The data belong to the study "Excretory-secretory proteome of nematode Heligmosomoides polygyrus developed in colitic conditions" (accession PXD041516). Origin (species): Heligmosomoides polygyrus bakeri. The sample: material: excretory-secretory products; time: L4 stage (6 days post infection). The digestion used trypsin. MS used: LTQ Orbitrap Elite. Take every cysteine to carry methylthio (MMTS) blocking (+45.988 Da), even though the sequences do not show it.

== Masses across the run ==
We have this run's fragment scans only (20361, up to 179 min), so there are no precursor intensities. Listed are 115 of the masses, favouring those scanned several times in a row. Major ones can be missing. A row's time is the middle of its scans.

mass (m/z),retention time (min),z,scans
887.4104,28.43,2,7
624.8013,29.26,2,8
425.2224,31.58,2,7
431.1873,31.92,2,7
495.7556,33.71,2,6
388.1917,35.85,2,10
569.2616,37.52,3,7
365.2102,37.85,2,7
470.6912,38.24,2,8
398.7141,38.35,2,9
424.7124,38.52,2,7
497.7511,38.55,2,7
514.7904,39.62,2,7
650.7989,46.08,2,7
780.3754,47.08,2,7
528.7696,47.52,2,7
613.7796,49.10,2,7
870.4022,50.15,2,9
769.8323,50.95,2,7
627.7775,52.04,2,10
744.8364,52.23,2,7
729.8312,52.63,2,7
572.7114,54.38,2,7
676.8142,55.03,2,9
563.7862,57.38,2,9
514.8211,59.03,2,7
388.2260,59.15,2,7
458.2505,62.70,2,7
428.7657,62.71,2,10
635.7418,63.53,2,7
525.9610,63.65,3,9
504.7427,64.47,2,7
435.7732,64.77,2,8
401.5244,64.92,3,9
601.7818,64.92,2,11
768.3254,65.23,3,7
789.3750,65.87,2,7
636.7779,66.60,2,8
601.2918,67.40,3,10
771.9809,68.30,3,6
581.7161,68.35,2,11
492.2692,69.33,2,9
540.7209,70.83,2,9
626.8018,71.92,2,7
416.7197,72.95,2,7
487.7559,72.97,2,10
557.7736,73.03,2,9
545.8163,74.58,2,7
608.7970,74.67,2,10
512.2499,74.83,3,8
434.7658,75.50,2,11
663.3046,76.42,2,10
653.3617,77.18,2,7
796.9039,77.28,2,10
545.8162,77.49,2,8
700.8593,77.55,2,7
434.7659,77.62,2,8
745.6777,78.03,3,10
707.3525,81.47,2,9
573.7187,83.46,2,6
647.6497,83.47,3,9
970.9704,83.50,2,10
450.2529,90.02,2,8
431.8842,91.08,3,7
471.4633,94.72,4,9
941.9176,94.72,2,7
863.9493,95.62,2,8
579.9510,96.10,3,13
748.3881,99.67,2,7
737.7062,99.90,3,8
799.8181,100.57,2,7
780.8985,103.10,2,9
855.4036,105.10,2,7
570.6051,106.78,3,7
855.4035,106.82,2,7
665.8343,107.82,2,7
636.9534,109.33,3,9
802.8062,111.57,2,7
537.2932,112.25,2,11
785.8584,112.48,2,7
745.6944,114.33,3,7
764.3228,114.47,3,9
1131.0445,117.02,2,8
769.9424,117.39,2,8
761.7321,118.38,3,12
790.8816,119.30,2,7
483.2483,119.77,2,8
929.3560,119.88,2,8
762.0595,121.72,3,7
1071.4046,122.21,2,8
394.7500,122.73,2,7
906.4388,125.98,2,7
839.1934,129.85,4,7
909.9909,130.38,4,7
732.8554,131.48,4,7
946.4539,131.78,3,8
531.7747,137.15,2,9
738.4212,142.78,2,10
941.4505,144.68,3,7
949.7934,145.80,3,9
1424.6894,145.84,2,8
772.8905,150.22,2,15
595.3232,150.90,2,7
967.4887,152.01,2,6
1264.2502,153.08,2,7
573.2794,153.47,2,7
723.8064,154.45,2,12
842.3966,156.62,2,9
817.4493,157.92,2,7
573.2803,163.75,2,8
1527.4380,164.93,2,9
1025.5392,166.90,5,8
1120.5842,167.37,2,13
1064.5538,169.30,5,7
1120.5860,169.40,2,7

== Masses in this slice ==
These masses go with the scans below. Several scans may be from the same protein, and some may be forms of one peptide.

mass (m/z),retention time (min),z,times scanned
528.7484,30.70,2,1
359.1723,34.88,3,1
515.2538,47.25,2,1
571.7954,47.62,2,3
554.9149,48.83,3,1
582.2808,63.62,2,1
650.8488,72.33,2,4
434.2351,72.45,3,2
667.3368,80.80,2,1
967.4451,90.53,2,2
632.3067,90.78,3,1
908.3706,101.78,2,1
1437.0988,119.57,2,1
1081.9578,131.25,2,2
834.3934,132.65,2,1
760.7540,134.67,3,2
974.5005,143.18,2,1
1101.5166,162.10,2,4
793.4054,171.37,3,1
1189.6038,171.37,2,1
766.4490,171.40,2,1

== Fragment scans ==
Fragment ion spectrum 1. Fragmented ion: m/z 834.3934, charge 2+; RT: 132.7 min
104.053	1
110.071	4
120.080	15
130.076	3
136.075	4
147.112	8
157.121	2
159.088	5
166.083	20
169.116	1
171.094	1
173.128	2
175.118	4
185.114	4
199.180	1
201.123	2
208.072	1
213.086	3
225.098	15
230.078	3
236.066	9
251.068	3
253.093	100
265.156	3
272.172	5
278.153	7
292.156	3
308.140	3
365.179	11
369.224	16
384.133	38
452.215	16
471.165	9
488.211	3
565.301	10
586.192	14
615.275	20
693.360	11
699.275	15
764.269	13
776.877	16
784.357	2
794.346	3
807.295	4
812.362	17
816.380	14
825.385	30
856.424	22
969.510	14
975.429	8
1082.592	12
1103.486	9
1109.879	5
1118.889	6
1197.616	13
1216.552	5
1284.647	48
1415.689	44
Fragment matches: {"b2": 253.093, "y11": 1284.647, "y12": 1415.689, "b3": 384.133, "p-H2O^2+": 825.385, "y7": 856.424, "b7": 812.362, "y13^2+": 776.877, "y4": 452.215, "b6": 699.275, "a2": 225.098, "b5": 586.192, "y8": 969.510, "y10": 1197.616, "y9": 1082.592, "y6": 693.360, "y5": 565.301, "b9": 1103.486, "b4": 471.165, "b8": 975.429, "y1": 147.112, "y2": 278.153, "imm. H": 110.071, "imm. Y": 136.075, "b7-H2O": 794.346, "b8^2+": 488.211, "int(LS-CO)": 173.128, "int(LS)": 201.123, "imm. M": 104.053}
Candidates:
1) DHMSDLLYQLSSMK (99%)
From: H(+)-transporting two-sector ATPase (HPBE_LOCUS13670, A0A3P8AYE2)

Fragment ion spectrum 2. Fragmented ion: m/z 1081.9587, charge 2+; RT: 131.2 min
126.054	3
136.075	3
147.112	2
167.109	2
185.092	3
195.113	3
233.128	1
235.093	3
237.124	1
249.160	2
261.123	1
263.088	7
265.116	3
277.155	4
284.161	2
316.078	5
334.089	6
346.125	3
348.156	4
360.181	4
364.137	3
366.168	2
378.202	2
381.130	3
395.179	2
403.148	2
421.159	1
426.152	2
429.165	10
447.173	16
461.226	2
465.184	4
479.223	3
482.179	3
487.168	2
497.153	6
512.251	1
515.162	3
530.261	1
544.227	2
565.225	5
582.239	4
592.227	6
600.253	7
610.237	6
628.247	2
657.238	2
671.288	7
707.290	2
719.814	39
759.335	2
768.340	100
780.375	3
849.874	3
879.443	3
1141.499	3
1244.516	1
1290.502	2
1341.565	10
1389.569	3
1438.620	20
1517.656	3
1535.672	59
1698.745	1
Fragment matches: {"y14^2+": 768.340, "y14": 1535.672, "y13^2+": 719.814, "y13": 1438.620, "b4-H2O": 447.173, "y12": 1341.565, "y12^2+": 671.288, "a5": 600.253, "b2": 263.088, "b5-H2O": 610.237, "int(TTY-H2O)": 348.156, "b4": 465.184, "y8": 879.443, "b3": 364.137, "b3-H2O": 346.125, "int(TY)": 265.116, "imm. Y": 136.075, "a2": 235.093, "int(PP)": 195.113, "y15^2+": 849.874, "int(CTTY)": 515.162, "y14-H2O": 1517.656, "y7": 780.375, "y3": 395.179, "b5": 628.247, "int(PPPTCD)": 657.238, "b6-H2O": 707.290, "y1": 147.112, "int(TTY)": 366.168, "y14-H2O^2+": 759.335, "y15": 1698.745, "int(YP)": 261.123, "int(TGLC)": 421.159, "int(YP-CO)": 233.128, "int(TY-CO)": 237.124, "y11": 1244.516}
Candidates:
1) LCTTYPPPTCDVNTGLCVK (99%)
From: SCP domain-containing protein (A0A8L8K1G6)

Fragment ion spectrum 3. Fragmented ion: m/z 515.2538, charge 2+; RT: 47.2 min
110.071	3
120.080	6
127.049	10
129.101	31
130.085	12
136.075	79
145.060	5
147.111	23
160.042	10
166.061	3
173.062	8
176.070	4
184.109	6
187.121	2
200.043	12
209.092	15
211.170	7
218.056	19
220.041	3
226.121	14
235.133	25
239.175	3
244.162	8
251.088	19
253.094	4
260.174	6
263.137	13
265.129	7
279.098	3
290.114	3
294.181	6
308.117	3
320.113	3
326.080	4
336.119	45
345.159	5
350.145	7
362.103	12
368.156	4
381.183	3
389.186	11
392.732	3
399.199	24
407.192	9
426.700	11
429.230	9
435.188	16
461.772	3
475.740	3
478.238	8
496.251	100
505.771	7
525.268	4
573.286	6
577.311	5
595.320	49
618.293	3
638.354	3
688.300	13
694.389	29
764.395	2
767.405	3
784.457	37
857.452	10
Fragment matches: {"y4": 496.251, "imm. Y": 136.075, "y5": 595.320, "b3": 336.119, "y1-H2O": 129.101, "y6": 694.389, "y3": 399.199, "y1": 147.111, "b4": 435.188, "int(YV)": 263.137, "y1-NH3": 130.085, "y7": 857.452, "a4": 407.192, "y7^2+": 429.230, "y4-H2O": 478.238, "int(PHD)": 350.145, "a2": 145.060, "y5-H2O": 577.311, "int(HD)": 253.094, "imm. H": 110.071, "int(DY)": 279.098}
Candidates:
1) GDYVVPHDK (99%)
From: Transthyretin-like family protein (HPBE_LOCUS9296, A0A183FP04)

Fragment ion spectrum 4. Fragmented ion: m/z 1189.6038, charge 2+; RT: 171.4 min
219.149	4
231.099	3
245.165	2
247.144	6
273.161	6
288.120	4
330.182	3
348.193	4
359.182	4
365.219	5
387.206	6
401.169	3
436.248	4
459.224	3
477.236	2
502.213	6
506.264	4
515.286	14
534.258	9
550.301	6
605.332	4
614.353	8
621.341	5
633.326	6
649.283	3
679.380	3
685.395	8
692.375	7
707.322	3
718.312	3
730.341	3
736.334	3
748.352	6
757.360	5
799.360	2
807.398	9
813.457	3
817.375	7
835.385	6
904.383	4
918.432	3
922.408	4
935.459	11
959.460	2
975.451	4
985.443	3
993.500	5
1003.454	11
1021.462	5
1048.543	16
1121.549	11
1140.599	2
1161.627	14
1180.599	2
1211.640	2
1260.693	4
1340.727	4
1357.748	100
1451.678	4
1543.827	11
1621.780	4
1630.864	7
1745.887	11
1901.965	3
Fragment matches: {"y13": 1357.748, "y10": 1048.543, "y11": 1161.627, "y9": 935.459, "y14": 1543.827, "b9-H2O": 1003.454, "y16": 1745.887, "y8": 807.398, "b5": 534.258, "y7": 692.375, "b8-H2O": 817.375, "y15": 1630.864, "b6": 633.326, "b2": 247.144, "b8": 835.385, "y5": 550.301, "b7": 748.352, "b9": 1021.462, "y3": 365.219, "y6": 621.341, "int(TEG)": 288.120, "a2": 219.149, "y13-NH3": 1340.727, "b3": 348.193, "a6": 605.332, "a5": 506.264, "y12": 1260.693, "int(TE)": 231.099, "y13^2+": 679.380, "b4-H2O": 459.224, "y18": 1901.965, "b3-H2O": 330.182, "int(EGVD)": 401.169, "b7-H2O": 730.341, "y9-NH3": 918.432, "b4": 477.236, "p-H2O^2+": 1180.599}
Candidates:
1) VFTEGVDSWPVLLQDAANAFAK (99%)
From: SCP domain-containing protein (A0A8L8K1G6)

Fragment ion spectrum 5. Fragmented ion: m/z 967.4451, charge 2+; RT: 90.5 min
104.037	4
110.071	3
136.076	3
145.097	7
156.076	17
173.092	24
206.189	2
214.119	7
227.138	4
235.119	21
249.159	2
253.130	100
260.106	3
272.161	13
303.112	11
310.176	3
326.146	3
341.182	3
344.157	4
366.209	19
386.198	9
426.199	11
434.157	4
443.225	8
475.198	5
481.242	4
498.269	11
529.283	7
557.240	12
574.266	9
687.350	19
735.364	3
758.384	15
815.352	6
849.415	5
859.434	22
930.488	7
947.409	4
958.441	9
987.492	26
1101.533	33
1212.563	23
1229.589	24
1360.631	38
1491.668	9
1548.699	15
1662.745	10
Fragment matches: {"y2": 253.130, "y13": 1360.631, "y11": 1101.533, "y10": 987.492, "y12": 1229.589, "b2": 173.092, "y12-NH3": 1212.563, "y8": 859.434, "y2-H2O": 235.119, "y3": 366.209, "y6": 687.350, "y1": 156.076, "y15": 1548.699, "y7": 758.384, "b3": 272.161, "b6-NH3": 557.240, "int(NGM)": 303.112, "b5-NH3": 426.199, "y16": 1662.745, "b4": 386.198, "p-H2O^2+": 958.441, "b6": 574.266, "y14": 1491.668, "b5": 443.225, "int(VN)": 214.119, "a2": 145.097, "y4": 529.283, "b8-H2O": 815.352, "b9": 947.409, "int(NGAT)": 344.157, "imm. Y": 136.076, "imm. H": 110.071, "int(MQ)": 260.106}
Candidates:
1) TAVNGMMQNGATAGTYLPH (99%)
From: SCP domain-containing protein (A0A8L8K1G6)

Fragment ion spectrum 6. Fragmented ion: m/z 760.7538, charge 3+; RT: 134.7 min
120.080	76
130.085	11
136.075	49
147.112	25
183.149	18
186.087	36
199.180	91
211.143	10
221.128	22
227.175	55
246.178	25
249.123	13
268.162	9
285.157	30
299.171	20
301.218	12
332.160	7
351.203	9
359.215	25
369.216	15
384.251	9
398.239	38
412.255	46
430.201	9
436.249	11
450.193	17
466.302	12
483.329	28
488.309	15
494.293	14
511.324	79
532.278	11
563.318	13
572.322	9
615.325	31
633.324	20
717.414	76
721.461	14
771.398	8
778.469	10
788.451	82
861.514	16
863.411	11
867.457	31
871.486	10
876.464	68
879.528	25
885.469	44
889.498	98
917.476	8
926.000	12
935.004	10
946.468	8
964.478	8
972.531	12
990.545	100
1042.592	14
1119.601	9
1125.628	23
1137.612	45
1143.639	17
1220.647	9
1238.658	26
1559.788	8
Fragment matches: {"y9": 990.545, "y8": 889.498, "a2": 199.180, "y7": 788.451, "b5": 511.324, "imm. F": 120.080, "y6": 717.414, "y16-H2O^2+": 876.464, "b2": 227.175, "imm. Y": 136.075, "b4": 412.255, "y10": 1137.612, "y16^2+": 885.469, "int(IGQV)": 398.239, "int(GQ)": 186.087, "int(GQV)": 285.157, "a5": 483.329, "y11": 1238.658, "b9": 879.528, "y1": 147.112, "y2": 246.178, "b11-H2O": 1125.628, "int(TF-CO)": 221.128, "int(IGQ)": 299.171, "int(PIGTYT)": 633.324, "int(PI-CO)": 183.149, "b11": 1143.639, "b9-H2O": 861.514, "int(PIGT)": 369.216, "y4": 488.309, "b5-NH3": 494.293, "b7": 721.461, "b10": 1042.592, "int(TF)": 249.123, "y17-H2O^2+": 926.000, "y9-H2O": 972.531, "y8-H2O^2+": 436.249, "int(PIGTY)": 532.278, "y1-NH3": 130.085, "y8-H2O": 871.486, "y17^2+": 935.004, "int(PI)": 211.143, "y10-H2O": 1119.601, "y11-H2O": 1220.647, "y14": 1559.788, "y14-H2O^2+": 771.398}
Candidates:
1) LIGQVPIGTYTFTTATQEIVK (99%)
From: SCP domain-containing protein (A0A8L8K1G6)

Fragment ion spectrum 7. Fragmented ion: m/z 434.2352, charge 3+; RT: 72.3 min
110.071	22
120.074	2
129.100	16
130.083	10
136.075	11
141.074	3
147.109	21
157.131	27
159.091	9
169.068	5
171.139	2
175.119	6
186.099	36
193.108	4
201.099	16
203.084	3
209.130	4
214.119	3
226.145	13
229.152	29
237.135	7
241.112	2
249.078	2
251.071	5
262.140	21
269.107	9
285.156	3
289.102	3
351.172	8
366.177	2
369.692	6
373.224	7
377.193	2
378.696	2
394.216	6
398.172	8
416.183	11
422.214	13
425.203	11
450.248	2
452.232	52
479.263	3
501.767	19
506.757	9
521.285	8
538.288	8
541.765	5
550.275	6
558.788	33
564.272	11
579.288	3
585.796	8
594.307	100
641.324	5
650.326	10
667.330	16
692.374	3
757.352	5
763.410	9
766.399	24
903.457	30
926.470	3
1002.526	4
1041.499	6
Fragment matches: {"y10^2+": 594.307, "y7^2+": 452.232, "y9^2+": 558.788, "y7": 903.457, "a2": 157.131, "y6": 766.399, "imm. H": 110.071, "y2": 262.140, "y8^2+": 501.767, "y5": 667.330, "int(ANVH)": 422.214, "y3": 425.203, "imm. Y": 136.075, "b7": 763.410, "y10-NH3^2+": 585.796, "y4": 538.288, "int(VH)": 237.135, "y9-NH3^2+": 550.275, "y8": 1002.526, "int(HVEL)": 479.263, "int(ANV)": 285.156, "int(NV)": 214.119, "int(NVHV)": 450.248, "int(HVE)": 366.177}
Candidates:
1) LANVHVELYDK (99%)
From: Transthyretin-like family protein (HPBE_LOCUS9296, A0A183FP04)

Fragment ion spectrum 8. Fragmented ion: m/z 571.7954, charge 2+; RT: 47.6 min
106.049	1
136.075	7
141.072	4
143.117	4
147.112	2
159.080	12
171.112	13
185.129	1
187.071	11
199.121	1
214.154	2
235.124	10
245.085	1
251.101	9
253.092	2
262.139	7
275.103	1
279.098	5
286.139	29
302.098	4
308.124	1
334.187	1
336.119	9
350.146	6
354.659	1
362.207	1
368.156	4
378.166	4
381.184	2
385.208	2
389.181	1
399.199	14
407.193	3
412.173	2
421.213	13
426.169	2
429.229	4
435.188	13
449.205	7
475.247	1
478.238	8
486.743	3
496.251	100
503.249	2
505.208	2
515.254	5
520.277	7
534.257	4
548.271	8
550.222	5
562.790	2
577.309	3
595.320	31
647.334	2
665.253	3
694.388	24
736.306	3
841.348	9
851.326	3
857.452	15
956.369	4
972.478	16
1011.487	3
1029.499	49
Relative to scan 3, this peptide measures about 113.08 Da heavier. Recurring here: scan 3's y1, y3, y4, y5, y6, y7 and y7^2+. Shifted by that mass: scan 3's b3 to 449.205 (b4 here), b4 to 548.271 (b5 here).
Fragment matches: {"y4": 496.251, "y9": 1029.499, "y5": 595.320, "b3": 286.139, "y6": 694.388, "y8": 972.478, "y7": 857.452, "y3": 399.199, "int(GDYV)": 435.188, "b2": 171.112, "int(GDY)": 336.119, "int(DY-CO)": 251.101, "b5": 548.271, "y4-H2O": 478.238, "imm. Y": 136.075, "y2": 262.139, "a5": 520.277, "b4": 449.205, "int(PHD)": 350.146, "int(DY)": 279.098, "y9^2+": 515.254, "int(DYV)": 378.166, "a2": 143.117, "y7^2+": 429.229, "y8^2+": 486.743, "y5-H2O": 577.309, "y9-H2O": 1011.487, "int(HD)": 253.092, "y1": 147.112, "p-H2O^2+": 562.790, "b6": 647.334, "y3-H2O": 381.184, "int(VPH)": 334.187, "int(YVV)": 362.207}
Candidates:
1) IGDYVVPHDK (99%)
From: Transthyretin-like family protein (HPBE_LOCUS9296, A0A183FP04)

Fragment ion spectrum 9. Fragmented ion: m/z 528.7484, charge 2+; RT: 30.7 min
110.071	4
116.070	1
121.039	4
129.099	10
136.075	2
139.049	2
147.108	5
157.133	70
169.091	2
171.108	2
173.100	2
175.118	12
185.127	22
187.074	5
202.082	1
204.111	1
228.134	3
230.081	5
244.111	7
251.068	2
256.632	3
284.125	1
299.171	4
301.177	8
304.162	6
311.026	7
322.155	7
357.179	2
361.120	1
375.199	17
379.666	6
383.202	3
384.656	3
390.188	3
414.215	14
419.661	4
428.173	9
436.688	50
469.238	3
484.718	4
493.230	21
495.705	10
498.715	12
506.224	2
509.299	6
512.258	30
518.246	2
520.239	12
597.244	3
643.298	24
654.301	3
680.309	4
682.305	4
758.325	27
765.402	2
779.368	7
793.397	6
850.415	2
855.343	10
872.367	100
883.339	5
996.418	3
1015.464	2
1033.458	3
Fragment matches: {"y7": 872.367, "a2": 157.133, "y7^2+": 436.688, "y4": 512.258, "y6": 758.325, "y5": 643.298, "b2": 185.127, "y8^2+": 493.230, "y3": 375.199, "p-NH3^2+": 520.239, "y1": 175.118, "y7-NH3": 855.343, "y7-NH3^2+": 428.173, "y5^2+": 322.155, "y6^2+": 379.666, "y2": 304.162, "imm. H": 110.071, "y8-NH3^2+": 484.718, "b3": 299.171, "b6": 682.305, "y4^2+": 256.632, "int(IN)": 228.134, "a6": 654.301, "int(NDM)": 361.120}
Candidates:
1) AINDMHAER (99%)
From: adenosine deaminase (HPBE_LOCUS2855, A0A183F9L2)

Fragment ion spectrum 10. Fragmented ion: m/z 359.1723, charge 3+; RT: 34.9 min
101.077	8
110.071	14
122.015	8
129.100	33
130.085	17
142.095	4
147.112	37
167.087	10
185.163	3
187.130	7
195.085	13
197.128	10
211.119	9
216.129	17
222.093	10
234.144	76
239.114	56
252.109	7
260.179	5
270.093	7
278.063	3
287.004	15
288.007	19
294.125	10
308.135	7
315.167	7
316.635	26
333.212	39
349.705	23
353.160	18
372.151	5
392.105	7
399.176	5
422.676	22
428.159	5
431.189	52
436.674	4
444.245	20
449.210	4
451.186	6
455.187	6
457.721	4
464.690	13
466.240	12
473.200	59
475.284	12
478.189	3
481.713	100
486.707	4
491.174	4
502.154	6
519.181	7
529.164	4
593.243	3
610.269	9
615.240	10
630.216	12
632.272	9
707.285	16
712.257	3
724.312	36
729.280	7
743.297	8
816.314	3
Fragment matches: {"y8^2+": 481.713, "y2": 234.144, "y8-NH3^2+": 473.200, "int(TH)": 239.114, "y7^2+": 431.189, "y3": 333.212, "y1": 147.112, "y6": 724.312, "y7-NH3^2+": 422.676, "y4-NH3": 444.245, "y1-NH3": 130.085, "y6-NH3": 707.285, "imm. H": 110.071, "b4": 466.240, "b5": 615.240, "b2-H2O": 197.128, "int(TH-CO)": 211.119, "y5": 610.269, "b6": 743.297, "int(HN)": 252.109, "int(NCQ)": 392.105, "int(QVS)": 315.167, "int(THNC)": 502.154, "b6^2+": 372.151, "int(HNCQ)": 529.164, "int(NCQV)": 491.174, "b4-NH3": 449.210, "int(CQ)": 278.063, "y5-NH3": 593.243}
Candidates:
1) LTHNCQVSK (99%)
From: Transthyretin-like family protein (HPBE_LOCUS9296, A0A183FP04)

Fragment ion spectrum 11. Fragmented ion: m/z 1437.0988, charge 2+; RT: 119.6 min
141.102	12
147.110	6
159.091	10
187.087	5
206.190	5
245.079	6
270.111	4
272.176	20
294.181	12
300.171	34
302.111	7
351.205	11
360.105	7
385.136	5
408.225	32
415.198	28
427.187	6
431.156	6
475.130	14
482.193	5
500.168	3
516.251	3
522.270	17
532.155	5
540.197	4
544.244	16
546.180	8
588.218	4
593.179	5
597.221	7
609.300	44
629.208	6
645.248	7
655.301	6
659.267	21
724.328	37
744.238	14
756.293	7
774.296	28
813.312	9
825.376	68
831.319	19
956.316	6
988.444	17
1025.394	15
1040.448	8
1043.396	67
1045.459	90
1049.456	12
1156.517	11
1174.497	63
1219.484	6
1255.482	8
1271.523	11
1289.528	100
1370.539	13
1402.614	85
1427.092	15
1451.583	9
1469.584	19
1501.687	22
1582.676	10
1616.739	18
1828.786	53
Fragment matches: {"y12": 1289.528, "y10": 1045.459, "y13": 1402.614, "y8": 825.376, "b9": 1043.396, "y11": 1174.497, "y17": 1828.786, "y6": 609.300, "y7": 724.328, "b2": 300.171, "y4": 408.225, "b6": 774.296, "b3": 415.198, "y14": 1501.687, "b5": 659.267, "a2": 272.176, "b7": 831.319, "b13": 1469.584, "y9": 988.444, "y5": 522.270, "b4": 544.244, "p-H2O^2+": 1427.092, "b9-H2O": 1025.394, "int(DEDD)": 475.130, "y25-H2O^2+": 1370.539, "y20^2+": 1049.456, "y2": 294.181, "y3": 351.205, "y12-H2O": 1271.523, "imm. W": 159.091, "b14": 1582.676, "b7-H2O": 813.312, "b13-H2O": 1451.583, "b11": 1255.482, "y20-H2O^2+": 1040.448, "b6-H2O": 756.293, "int(DED)": 360.105, "y1": 147.110, "int(WDE)": 431.156, "int(PDDV)": 427.187, "int(DE)": 245.079, "int(DDGP)": 385.136, "int(PDPDD)": 540.197, "int(DGP)": 270.111, "a4": 516.251}
Candidates:
1) LWDEDDGPDPDDVLDEGYTDSNGGFK selected as M+2 (99%)
From: Transthyretin-like family protein (HPBE_LOCUS19163, A0A183GAT9)

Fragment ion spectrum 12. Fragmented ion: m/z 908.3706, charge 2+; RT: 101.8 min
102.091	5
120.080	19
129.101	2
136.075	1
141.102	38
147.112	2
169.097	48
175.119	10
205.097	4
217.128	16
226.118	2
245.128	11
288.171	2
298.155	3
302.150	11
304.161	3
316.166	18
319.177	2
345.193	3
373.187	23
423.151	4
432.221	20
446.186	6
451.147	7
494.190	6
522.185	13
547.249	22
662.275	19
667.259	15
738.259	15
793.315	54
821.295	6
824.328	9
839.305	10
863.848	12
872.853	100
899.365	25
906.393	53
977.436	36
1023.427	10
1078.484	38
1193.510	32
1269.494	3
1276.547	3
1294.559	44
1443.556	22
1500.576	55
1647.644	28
Fragment matches: {"y15^2+": 872.853, "y13": 1500.576, "y6": 793.315, "y7": 906.393, "b2": 169.097, "y11": 1294.559, "y9": 1078.484, "a2": 141.102, "y8": 977.436, "y10": 1193.510, "y14": 1647.644, "p-H2O^2+": 899.365, "b4": 373.187, "y12": 1443.556, "y4": 547.249, "y3": 432.221, "imm. F": 120.080, "y5": 662.275, "b3": 316.166, "b7": 738.259, "b5": 522.185, "y15-H2O^2+": 863.848, "int(PFG)": 302.150, "int(PF)": 245.128, "y1": 175.119, "b10": 1023.427, "b8": 839.305, "y14^2+": 824.328, "int(PFGC)": 451.147, "a5": 494.190, "b8-H2O": 821.295, "int(FG)": 205.097, "b3-H2O": 298.155, "b12": 1269.494, "y11-H2O": 1276.547, "y2": 304.161, "a4": 345.193, "a3": 288.171}
Candidates:
1) APFGCTDTAIMDDQER (99%)
From: Venom allergen/ancylostoma secreted protein-like 5 (G4XWX2)

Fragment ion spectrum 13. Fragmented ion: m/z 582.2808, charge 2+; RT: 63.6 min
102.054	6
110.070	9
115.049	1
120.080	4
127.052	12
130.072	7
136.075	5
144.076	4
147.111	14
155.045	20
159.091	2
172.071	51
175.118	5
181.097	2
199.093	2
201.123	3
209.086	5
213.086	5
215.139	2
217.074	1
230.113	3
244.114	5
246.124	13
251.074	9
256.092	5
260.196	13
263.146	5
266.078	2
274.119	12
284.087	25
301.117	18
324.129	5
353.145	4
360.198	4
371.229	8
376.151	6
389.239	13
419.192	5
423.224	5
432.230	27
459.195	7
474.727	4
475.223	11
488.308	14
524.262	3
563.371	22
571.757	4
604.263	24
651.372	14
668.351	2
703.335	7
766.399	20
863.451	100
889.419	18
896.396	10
Fragment matches: {"y7": 863.451, "b2": 172.071, "y7^2+": 432.230, "b3-NH3": 284.087, "int(PDYVE)": 604.263, "b2-NH3": 155.045, "y6": 766.399, "b3": 301.117, "y1": 147.111, "y5": 651.372, "y4": 488.308, "y2": 260.196, "y3": 389.239, "y3-H2O": 371.229, "int(PDY)": 376.151, "imm. E": 102.054, "imm. Y": 136.075, "y7-H2O^2+": 423.224, "int(PD)": 213.086, "a2": 144.076}
Candidates:
1) GNEPDYVEIK (99%)
From: Metalloendopeptidase (HPBE_LOCUS26583, A0A183GV64)

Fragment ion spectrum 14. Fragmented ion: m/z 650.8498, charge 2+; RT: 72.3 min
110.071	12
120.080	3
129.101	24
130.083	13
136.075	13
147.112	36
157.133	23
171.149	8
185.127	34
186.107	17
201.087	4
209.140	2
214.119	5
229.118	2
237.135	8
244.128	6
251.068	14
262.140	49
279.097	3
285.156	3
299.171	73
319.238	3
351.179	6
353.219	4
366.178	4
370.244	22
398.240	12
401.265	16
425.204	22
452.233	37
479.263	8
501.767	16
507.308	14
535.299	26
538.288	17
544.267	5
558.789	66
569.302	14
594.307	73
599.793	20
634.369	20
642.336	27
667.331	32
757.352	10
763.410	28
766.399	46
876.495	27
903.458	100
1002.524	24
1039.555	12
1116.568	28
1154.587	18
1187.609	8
The same neutral mass as scan 7, in a different charge state and at about the same time. The peaks in common include scan 7's y5, y6, y7, y7^2+, y8, y8^2+, y9^2+ and y10^2+.
Fragment matches: {"y7": 903.458, "b3": 299.171, "y10^2+": 594.307, "y9^2+": 558.789, "y2": 262.140, "y6": 766.399, "y7^2+": 452.233, "y1": 147.112, "b2": 185.127, "y5": 667.331, "y9": 1116.568, "b7": 763.410, "b8": 876.495, "p-NH3^2+": 642.336, "b5": 535.299, "y1-H2O": 129.101, "y8": 1002.524, "a2": 157.133, "a4": 370.244, "y3": 425.204, "b6": 634.369, "b10": 1154.587, "y4": 538.288, "y8^2+": 501.767, "a5": 507.308, "imm. Y": 136.075, "b9": 1039.555, "b4": 398.240, "imm. H": 110.071, "int(VH)": 237.135, "y10": 1187.609, "int(HVEL)": 479.263, "y2-H2O": 244.128, "int(NVH)": 351.179, "int(NV)": 214.119, "int(HVE)": 366.178, "int(ANV)": 285.156, "int(YD)": 279.097, "int(VH-CO)": 209.140, "int(VE)": 229.118}
Candidates:
1) LANVHVELYDK (99%)
From: Transthyretin-like family protein (HPBE_LOCUS9296, A0A183FP04)

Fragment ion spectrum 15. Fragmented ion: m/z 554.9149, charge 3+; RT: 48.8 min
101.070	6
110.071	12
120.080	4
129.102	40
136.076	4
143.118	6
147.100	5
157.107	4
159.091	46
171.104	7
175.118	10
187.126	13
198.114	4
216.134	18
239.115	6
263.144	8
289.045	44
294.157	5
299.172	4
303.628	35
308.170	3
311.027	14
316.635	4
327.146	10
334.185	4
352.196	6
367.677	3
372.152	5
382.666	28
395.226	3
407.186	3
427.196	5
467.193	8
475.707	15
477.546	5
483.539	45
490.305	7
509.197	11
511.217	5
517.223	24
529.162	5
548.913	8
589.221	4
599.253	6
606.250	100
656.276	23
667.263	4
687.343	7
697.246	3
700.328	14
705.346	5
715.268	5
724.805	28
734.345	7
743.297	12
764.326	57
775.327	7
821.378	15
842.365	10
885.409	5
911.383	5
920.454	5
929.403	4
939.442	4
Against scan 10, the neutral mass is about 587.23 Da heavier. Shared peaks include scan 10's b6 and b6^2+. Shifted by that mass, divided by the ion's charge: that scan's y1 to 734.345 (y6 here), y2 to 821.378 (y7 here), y3 to 920.454 (y8 here), y7^2+ to 724.805 (y12^2+ here), y8^2+ to 775.327 (y13^2+ here).
Fragment matches: {"y5": 606.250, "y12^3+": 483.539, "y5^2+": 303.628, "y12^2+": 724.805, "y13^3+": 517.223, "y11^2+": 656.276, "y7": 821.378, "imm. H": 110.071, "b6": 743.297, "y4": 509.197, "b7": 842.365, "y1": 175.118, "p-H2O^3+": 548.913, "y13^2+": 775.327, "y6": 734.345, "y10^2+": 599.253, "b3": 352.196, "imm. Q": 101.070, "y8": 920.454, "b8-H2O": 911.383, "b6^2+": 372.152, "int(HNCQ)": 529.162, "b8": 929.403, "y1-H2O": 157.107, "y5-NH3": 589.221, "b3-H2O": 334.185, "y6^2+": 367.677}
Candidates:
1) LTHNCQVSKPGCQR (99%)
From: Transthyretin-like family protein (HPBE_LOCUS9296, A0A183FP04)

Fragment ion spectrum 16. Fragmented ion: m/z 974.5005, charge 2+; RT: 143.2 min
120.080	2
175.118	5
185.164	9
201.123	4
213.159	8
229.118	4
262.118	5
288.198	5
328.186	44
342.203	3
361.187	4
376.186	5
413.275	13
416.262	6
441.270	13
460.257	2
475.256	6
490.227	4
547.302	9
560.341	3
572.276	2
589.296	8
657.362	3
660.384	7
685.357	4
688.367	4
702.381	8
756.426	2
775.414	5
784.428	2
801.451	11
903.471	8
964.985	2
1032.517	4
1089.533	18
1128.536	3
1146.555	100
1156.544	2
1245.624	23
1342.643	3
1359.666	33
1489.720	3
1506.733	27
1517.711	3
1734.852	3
Fragment matches: {"y10": 1146.555, "b3": 328.186, "y12": 1359.666, "y13": 1506.733, "y11": 1245.624, "y9": 1089.533, "a4": 413.275, "b4": 441.270, "b7": 801.451, "a2": 185.164, "y4": 547.302, "b6": 702.381, "b2": 213.159, "y7": 903.471, "y5": 660.384, "y3": 416.262, "int(FN)": 262.118, "y6": 775.414, "y2": 288.198, "int(DIF)": 376.186, "y1": 175.118, "b6-NH3": 685.357, "int(ID-CO)": 201.123, "int(FNV)": 361.187, "y8": 1032.517, "int(ID)": 229.118, "int(DIFN)": 490.227, "int(IDI)": 342.203, "y10-H2O": 1128.536, "y13-NH3": 1489.720, "y15": 1734.852, "y12-NH3": 1342.643, "imm. F": 120.080, "b7-NH3": 784.428}
Candidates:
1) VIDIFNVGGEQDIMQLR selected as M+1 (90%)
From: Metalloendopeptidase (HPBE_LOCUS26583, A0A183GV64)

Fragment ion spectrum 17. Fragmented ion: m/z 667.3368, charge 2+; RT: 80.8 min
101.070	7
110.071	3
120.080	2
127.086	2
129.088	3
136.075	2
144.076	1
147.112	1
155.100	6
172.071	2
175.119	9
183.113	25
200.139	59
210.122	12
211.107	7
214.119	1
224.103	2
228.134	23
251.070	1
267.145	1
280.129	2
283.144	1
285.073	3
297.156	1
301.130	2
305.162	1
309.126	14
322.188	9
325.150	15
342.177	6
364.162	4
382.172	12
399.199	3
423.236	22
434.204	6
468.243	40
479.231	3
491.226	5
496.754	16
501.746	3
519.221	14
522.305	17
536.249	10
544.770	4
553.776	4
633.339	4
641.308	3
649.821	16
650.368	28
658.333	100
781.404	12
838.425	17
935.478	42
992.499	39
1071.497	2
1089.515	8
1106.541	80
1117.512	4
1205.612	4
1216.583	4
Fragment matches: {"p-H2O^2+": 658.333, "y10": 1106.541, "a2": 200.139, "y8": 935.478, "y8^2+": 468.243, "y9": 992.499, "y5": 650.368, "b2": 228.134, "y3": 423.236, "y7": 838.425, "y4": 522.305, "y9^2+": 496.754, "b3-NH3": 325.150, "b2-H2O": 210.122, "b4-NH3": 382.172, "y6": 781.404, "b6-NH3": 536.249, "y2": 322.188, "y1": 175.119, "y10-NH3": 1089.515, "b2-NH3": 211.107, "a1": 101.070, "b3": 342.177, "y10^2+": 553.776, "y10-H2O^2+": 544.770, "y5-NH3": 633.339, "y11": 1205.612, "b4": 399.199, "int(NG)": 172.071, "imm. F": 120.080, "int(NG-CO)": 144.076, "int(VN)": 214.119, "y2-NH3": 305.162}
Candidates:
1) QVNGPGMQVTFR (99%)
From: SCP domain-containing protein (A0A8L8K1G6)

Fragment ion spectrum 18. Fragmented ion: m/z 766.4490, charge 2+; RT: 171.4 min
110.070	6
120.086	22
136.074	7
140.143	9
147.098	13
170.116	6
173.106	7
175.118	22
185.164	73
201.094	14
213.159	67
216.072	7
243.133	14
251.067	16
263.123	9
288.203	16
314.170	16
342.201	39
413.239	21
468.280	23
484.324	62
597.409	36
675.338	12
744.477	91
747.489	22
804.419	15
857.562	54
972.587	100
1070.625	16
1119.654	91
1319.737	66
Fragment matches: {"y8": 972.587, "y6": 744.477, "y9": 1119.654, "a2": 185.164, "b2": 213.159, "y11": 1319.737, "y4": 484.324, "y7": 857.562, "b3": 342.201, "y5": 597.409, "y1": 175.118, "b4": 413.239, "int(LEA)": 314.170, "int(LE)": 243.133, "b6": 675.338}
Candidates:
1) VLEAFDLFLPIVR (99%)
From: adenosine deaminase (HPBE_LOCUS2855, A0A183F9L2)

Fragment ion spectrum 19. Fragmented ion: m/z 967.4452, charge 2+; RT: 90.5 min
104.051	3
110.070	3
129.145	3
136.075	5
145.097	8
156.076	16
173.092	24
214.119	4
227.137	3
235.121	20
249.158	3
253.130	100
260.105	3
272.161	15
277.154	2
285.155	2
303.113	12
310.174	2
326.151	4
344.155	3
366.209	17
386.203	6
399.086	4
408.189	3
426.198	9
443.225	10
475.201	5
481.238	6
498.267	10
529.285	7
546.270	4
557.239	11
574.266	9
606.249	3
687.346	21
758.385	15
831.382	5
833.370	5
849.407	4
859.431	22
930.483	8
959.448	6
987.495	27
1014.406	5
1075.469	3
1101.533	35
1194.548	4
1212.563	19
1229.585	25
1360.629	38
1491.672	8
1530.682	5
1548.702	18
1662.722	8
Same precursor as scan 5 and at about the same time. Recurring here: scan 5's y8, y10, y11, y12, y13, y14, y15 and y16.
Fragment matches: {"y2": 253.130, "y13": 1360.629, "y11": 1101.533, "y10": 987.495, "y12": 1229.585, "b2": 173.092, "y8": 859.431, "y6": 687.346, "y2-H2O": 235.121, "y12-NH3": 1212.563, "y15": 1548.702, "y3": 366.209, "y1": 156.076, "y7": 758.385, "b3": 272.161, "int(NGM)": 303.113, "b6-NH3": 557.239, "b5": 443.225, "b6": 574.266, "b5-NH3": 426.198, "y14": 1491.672, "y16": 1662.722, "a2": 145.097, "y4": 529.285, "b4": 386.203, "b8": 833.370, "imm. Y": 136.075, "y15-H2O": 1530.682, "int(VN)": 214.119, "a6": 546.270, "b11": 1075.469, "int(MQ)": 260.105, "imm. H": 110.070, "int(NGAT)": 344.155, "int(YL-CO)": 249.158, "imm. M": 104.051, "int(YL)": 277.154, "int(AVN)": 285.155}
Candidates:
1) TAVNGMMQNGATAGTYLPH (99%)
From: SCP domain-containing protein (A0A8L8K1G6)

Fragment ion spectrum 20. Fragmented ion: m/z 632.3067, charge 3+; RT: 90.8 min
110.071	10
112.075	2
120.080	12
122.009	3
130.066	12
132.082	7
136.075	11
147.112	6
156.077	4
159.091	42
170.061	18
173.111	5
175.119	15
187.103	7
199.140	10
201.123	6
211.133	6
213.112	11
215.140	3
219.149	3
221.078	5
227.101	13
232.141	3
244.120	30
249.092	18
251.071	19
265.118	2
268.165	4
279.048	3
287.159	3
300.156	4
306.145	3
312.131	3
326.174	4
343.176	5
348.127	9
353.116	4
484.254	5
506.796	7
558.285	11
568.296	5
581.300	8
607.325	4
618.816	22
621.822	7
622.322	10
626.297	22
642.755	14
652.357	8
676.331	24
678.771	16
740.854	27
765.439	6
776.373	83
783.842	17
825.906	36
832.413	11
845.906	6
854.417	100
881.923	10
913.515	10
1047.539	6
Fragment matches: {"y14^2+": 854.417, "y12^2+": 776.373, "imm. W": 159.091, "y13^2+": 825.906, "y11^2+": 740.854, "y10^2+": 676.331, "p-NH3^3+": 626.297, "y9^2+": 618.816, "y1": 175.119, "imm. F": 120.080, "imm. Y": 136.075, "y6": 832.413, "imm. H": 110.071, "y14-NH3^2+": 845.906, "b3": 343.176, "y8^2+": 568.296, "int(VAE)": 300.156}
Candidates:
1) WGVAEDTFRPPYYHR selected as M+1 (99%)
From: Homogentisate 1,2-dioxygenase (HPBE_LOCUS8808, A0A183FMZ2)

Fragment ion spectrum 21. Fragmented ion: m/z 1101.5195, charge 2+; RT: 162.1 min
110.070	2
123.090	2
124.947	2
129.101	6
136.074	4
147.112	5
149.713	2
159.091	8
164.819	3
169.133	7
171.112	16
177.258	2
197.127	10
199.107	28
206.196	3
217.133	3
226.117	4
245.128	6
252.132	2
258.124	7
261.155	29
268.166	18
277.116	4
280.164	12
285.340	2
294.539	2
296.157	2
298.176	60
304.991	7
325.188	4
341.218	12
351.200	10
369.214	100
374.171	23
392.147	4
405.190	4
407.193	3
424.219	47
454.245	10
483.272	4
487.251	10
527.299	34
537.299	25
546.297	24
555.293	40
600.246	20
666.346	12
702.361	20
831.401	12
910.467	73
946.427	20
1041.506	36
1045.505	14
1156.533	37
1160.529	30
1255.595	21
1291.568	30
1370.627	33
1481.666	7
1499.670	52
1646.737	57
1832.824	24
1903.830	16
Fragment matches: {"b4": 369.214, "y7": 910.467, "b3": 298.176, "y13": 1646.737, "y12": 1499.670, "y3": 424.219, "b5": 555.293, "y9": 1156.533, "y8": 1041.506, "a5": 527.299, "y11": 1370.627, "b11": 1291.568, "b10": 1160.529, "y2": 261.155, "b2": 199.107, "y4": 537.299, "y14": 1832.824, "int(PFQ[Deamidated])": 374.171, "y10": 1255.595, "b6": 702.361, "b8": 946.427, "int(PVA)": 268.166, "a2": 171.112, "b9": 1045.505, "y5": 666.346, "b3-H2O": 280.164, "a4": 341.218, "b7": 831.401, "b4-H2O": 351.200, "int(PVAW)": 454.245, "int(PV)": 197.127, "int(PFQ[Deamidated]I)": 487.251, "imm. W": 159.091, "int(AW)": 258.124, "y12-H2O": 1481.666, "int(PV-CO)": 169.133, "int(PF)": 245.128, "y1-H2O": 129.101, "y1": 147.112, "int(AWF)": 405.190, "int(FE)": 277.116, "imm. Y": 136.074, "int(FED)": 392.147, "y3-NH3": 407.193, "int(PF-CO)": 217.133}
Candidates:
1) TPVAWFEDVDMPFQ[Deamidated]IYNK selected as M+1 (90%)
From: Homogentisate 1,2-dioxygenase (HPBE_LOCUS8808, A0A183FMZ2)

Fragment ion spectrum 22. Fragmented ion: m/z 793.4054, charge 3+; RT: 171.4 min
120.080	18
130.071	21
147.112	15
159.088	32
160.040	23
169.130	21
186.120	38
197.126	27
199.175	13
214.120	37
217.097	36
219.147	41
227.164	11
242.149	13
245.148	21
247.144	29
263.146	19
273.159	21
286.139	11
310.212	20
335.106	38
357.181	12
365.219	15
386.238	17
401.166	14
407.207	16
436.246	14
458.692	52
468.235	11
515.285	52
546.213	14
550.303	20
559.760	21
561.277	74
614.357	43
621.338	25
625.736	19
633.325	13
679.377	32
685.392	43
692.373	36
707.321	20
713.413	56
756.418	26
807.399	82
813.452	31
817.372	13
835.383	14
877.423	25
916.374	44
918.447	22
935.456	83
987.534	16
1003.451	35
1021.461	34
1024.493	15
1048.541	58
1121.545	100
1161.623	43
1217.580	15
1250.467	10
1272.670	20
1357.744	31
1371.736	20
Same neutral mass as scan 4, at another charge and at about the same time. The peaks in common include that scan's y6, y7, y8, y9, y10, y11, y13 and y13^2+.
Fragment matches: {"y9": 935.456, "y8": 807.399, "y10": 1048.541, "y11": 1161.623, "a2": 219.147, "y7": 692.373, "b9-H2O": 1003.451, "b9": 1021.461, "y13^2+": 679.377, "y13": 1357.744, "b2": 247.144, "y6": 621.338, "y5": 550.303, "int(PVL)": 310.212, "imm. F": 120.080, "y1": 147.112, "b11": 1217.580, "y3": 365.219, "int(EGVD)": 401.166, "b8": 835.383, "b8-H2O": 817.372, "b6": 633.325, "y9^2+": 468.235, "int(EGV)": 286.139}
Candidates:
1) VFTEGVDSWPVLLQDAANAFAK (99%)
From: SCP domain-containing protein (A0A8L8K1G6)

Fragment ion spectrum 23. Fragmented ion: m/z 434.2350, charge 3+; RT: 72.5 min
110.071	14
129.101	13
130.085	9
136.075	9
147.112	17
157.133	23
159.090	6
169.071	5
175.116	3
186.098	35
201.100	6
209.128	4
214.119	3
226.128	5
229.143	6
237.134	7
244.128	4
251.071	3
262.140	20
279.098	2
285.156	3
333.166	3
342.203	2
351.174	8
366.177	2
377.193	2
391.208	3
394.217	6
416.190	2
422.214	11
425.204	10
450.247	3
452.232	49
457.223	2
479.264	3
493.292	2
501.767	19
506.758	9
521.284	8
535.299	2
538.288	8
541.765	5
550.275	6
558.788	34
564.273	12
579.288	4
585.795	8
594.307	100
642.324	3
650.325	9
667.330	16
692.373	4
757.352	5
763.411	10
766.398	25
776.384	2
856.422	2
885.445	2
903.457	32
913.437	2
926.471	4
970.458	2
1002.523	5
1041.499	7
Same precursor as scan 7 and at about the same time. Shared peaks include that scan's y5, y6, y7, y7^2+, y8, y8^2+, y9^2+ and y10^2+.
Fragment matches: {"y10^2+": 594.307, "y7^2+": 452.232, "y9^2+": 558.788, "y7": 903.457, "y6": 766.398, "a2": 157.133, "y2": 262.140, "y8^2+": 501.767, "y1": 147.112, "y5": 667.330, "imm. H": 110.071, "int(ANVH)": 422.214, "b7": 763.411, "y3": 425.204, "imm. Y": 136.075, "y1-NH3": 130.085, "y4": 538.288, "y10-NH3^2+": 585.795, "int(VH)": 237.134, "y9-NH3^2+": 550.275, "y8": 1002.523, "y2-H2O": 244.128, "int(ANV)": 285.156, "int(HVEL)": 479.264, "int(NVHV)": 450.247, "int(NV)": 214.119, "int(VEL)": 342.203, "int(HVE)": 366.177, "int(YD)": 279.098, "b5": 535.299, "y7-H2O": 885.445}
Candidates:
1) LANVHVELYDK (99%)
From: Transthyretin-like family protein (HPBE_LOCUS9296, A0A183FP04)

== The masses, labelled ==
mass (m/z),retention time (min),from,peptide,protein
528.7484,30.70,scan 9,AINDMHAER,adenosine deaminase (A0A183F9L2)
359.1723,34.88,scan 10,LTHNCQVSK,Transthyretin-like family protein (A0A183FP04)
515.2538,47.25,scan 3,GDYVVPHDK,Transthyretin-like family protein (A0A183FP04)
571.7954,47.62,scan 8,IGDYVVPHDK,Transthyretin-like family protein (A0A183FP04)
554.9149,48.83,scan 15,LTHNCQVSKPGCQR,Transthyretin-like family protein (A0A183FP04)
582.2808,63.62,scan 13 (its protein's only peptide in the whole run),GNEPDYVEIK,Metalloendopeptidase (A0A183GV64) (rests on one peptide)
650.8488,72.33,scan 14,LANVHVELYDK,Transthyretin-like family protein (A0A183FP04)
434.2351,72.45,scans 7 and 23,LANVHVELYDK,Transthyretin-like family protein (A0A183FP04)
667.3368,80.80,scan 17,QVNGPGMQVTFR,SCP domain-containing protein (A0A8L8K1G6)
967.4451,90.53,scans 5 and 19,TAVNGMMQNGATAGTYLPH,SCP domain-containing protein (A0A8L8K1G6)
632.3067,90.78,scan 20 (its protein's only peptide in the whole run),WGVAEDTFRPPYYHR selected as M+1,"Homogentisate 1,2-dioxygenase (A0A183FMZ2) (rests on one peptide)"
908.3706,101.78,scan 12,APFGCTDTAIMDDQER,Venom allergen/ancylostoma secreted protein-like 5 (G4XWX2)
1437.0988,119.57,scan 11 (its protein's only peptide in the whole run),LWDEDDGPDPDDVLDEGYTDSNGGFK selected as M+2,Transthyretin-like family protein (A0A183GAT9) (rests on one peptide)
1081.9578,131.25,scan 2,LCTTYPPPTCDVNTGLCVK,SCP domain-containing protein (A0A8L8K1G6)
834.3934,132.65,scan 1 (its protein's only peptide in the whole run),DHMSDLLYQLSSMK,H(+)-transporting two-sector ATPase (A0A3P8AYE2) (rests on one peptide)
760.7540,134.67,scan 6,LIGQVPIGTYTFTTATQEIVK,SCP domain-containing protein (A0A8L8K1G6)
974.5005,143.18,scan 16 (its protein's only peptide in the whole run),VIDIFNVGGEQDIMQLR selected as M+1,Metalloendopeptidase (A0A183GV64) (rests on one peptide)
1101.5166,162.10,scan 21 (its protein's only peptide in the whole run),TPVAWFEDVDMPFQ[Deamidated]IYNK selected as M+1,"Homogentisate 1,2-dioxygenase (A0A183FMZ2) (rests on one peptide)"
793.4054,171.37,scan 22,VFTEGVDSWPVLLQDAANAFAK,SCP domain-containing protein (A0A8L8K1G6)
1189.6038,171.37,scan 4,VFTEGVDSWPVLLQDAANAFAK,SCP domain-containing protein (A0A8L8K1G6)
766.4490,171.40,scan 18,VLEAFDLFLPIVR,adenosine deaminase (A0A183F9L2)

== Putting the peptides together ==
- Scans 2, 4, 5, 6, 17, 19 and 22: 5 peptides of SCP domain-containing protein (A0A8L8K1G6). These scans cover residues 40-58, 110-131, 210-228, 339-359 and 367-378 of its 401 residues.
- Scans 3, 7, 8, 10, 14, 15 and 23: 5 peptides of Transthyretin-like family protein (HPBE_LOCUS9296, A0A183FP04). These scans cover residues 37-47 and 85-108 of its 131 residues.
- Scans 9 and 18: 2 peptides of adenosine deaminase (HPBE_LOCUS2855, A0A183F9L2). These scans cover residues 82-94 and 238-246 of its 262 residues.
- Scans 13 and 16: 2 peptides of Metalloendopeptidase (HPBE_LOCUS26583, A0A183GV64). These scans cover residues 25-41 and 104-113 of its 269 residues.
- Scans 20 and 21: 2 peptides of Homogentisate 1,2-dioxygenase (HPBE_LOCUS8808, A0A183FMZ2). These scans cover residues 104-121 and 195-209 of its 309 residues.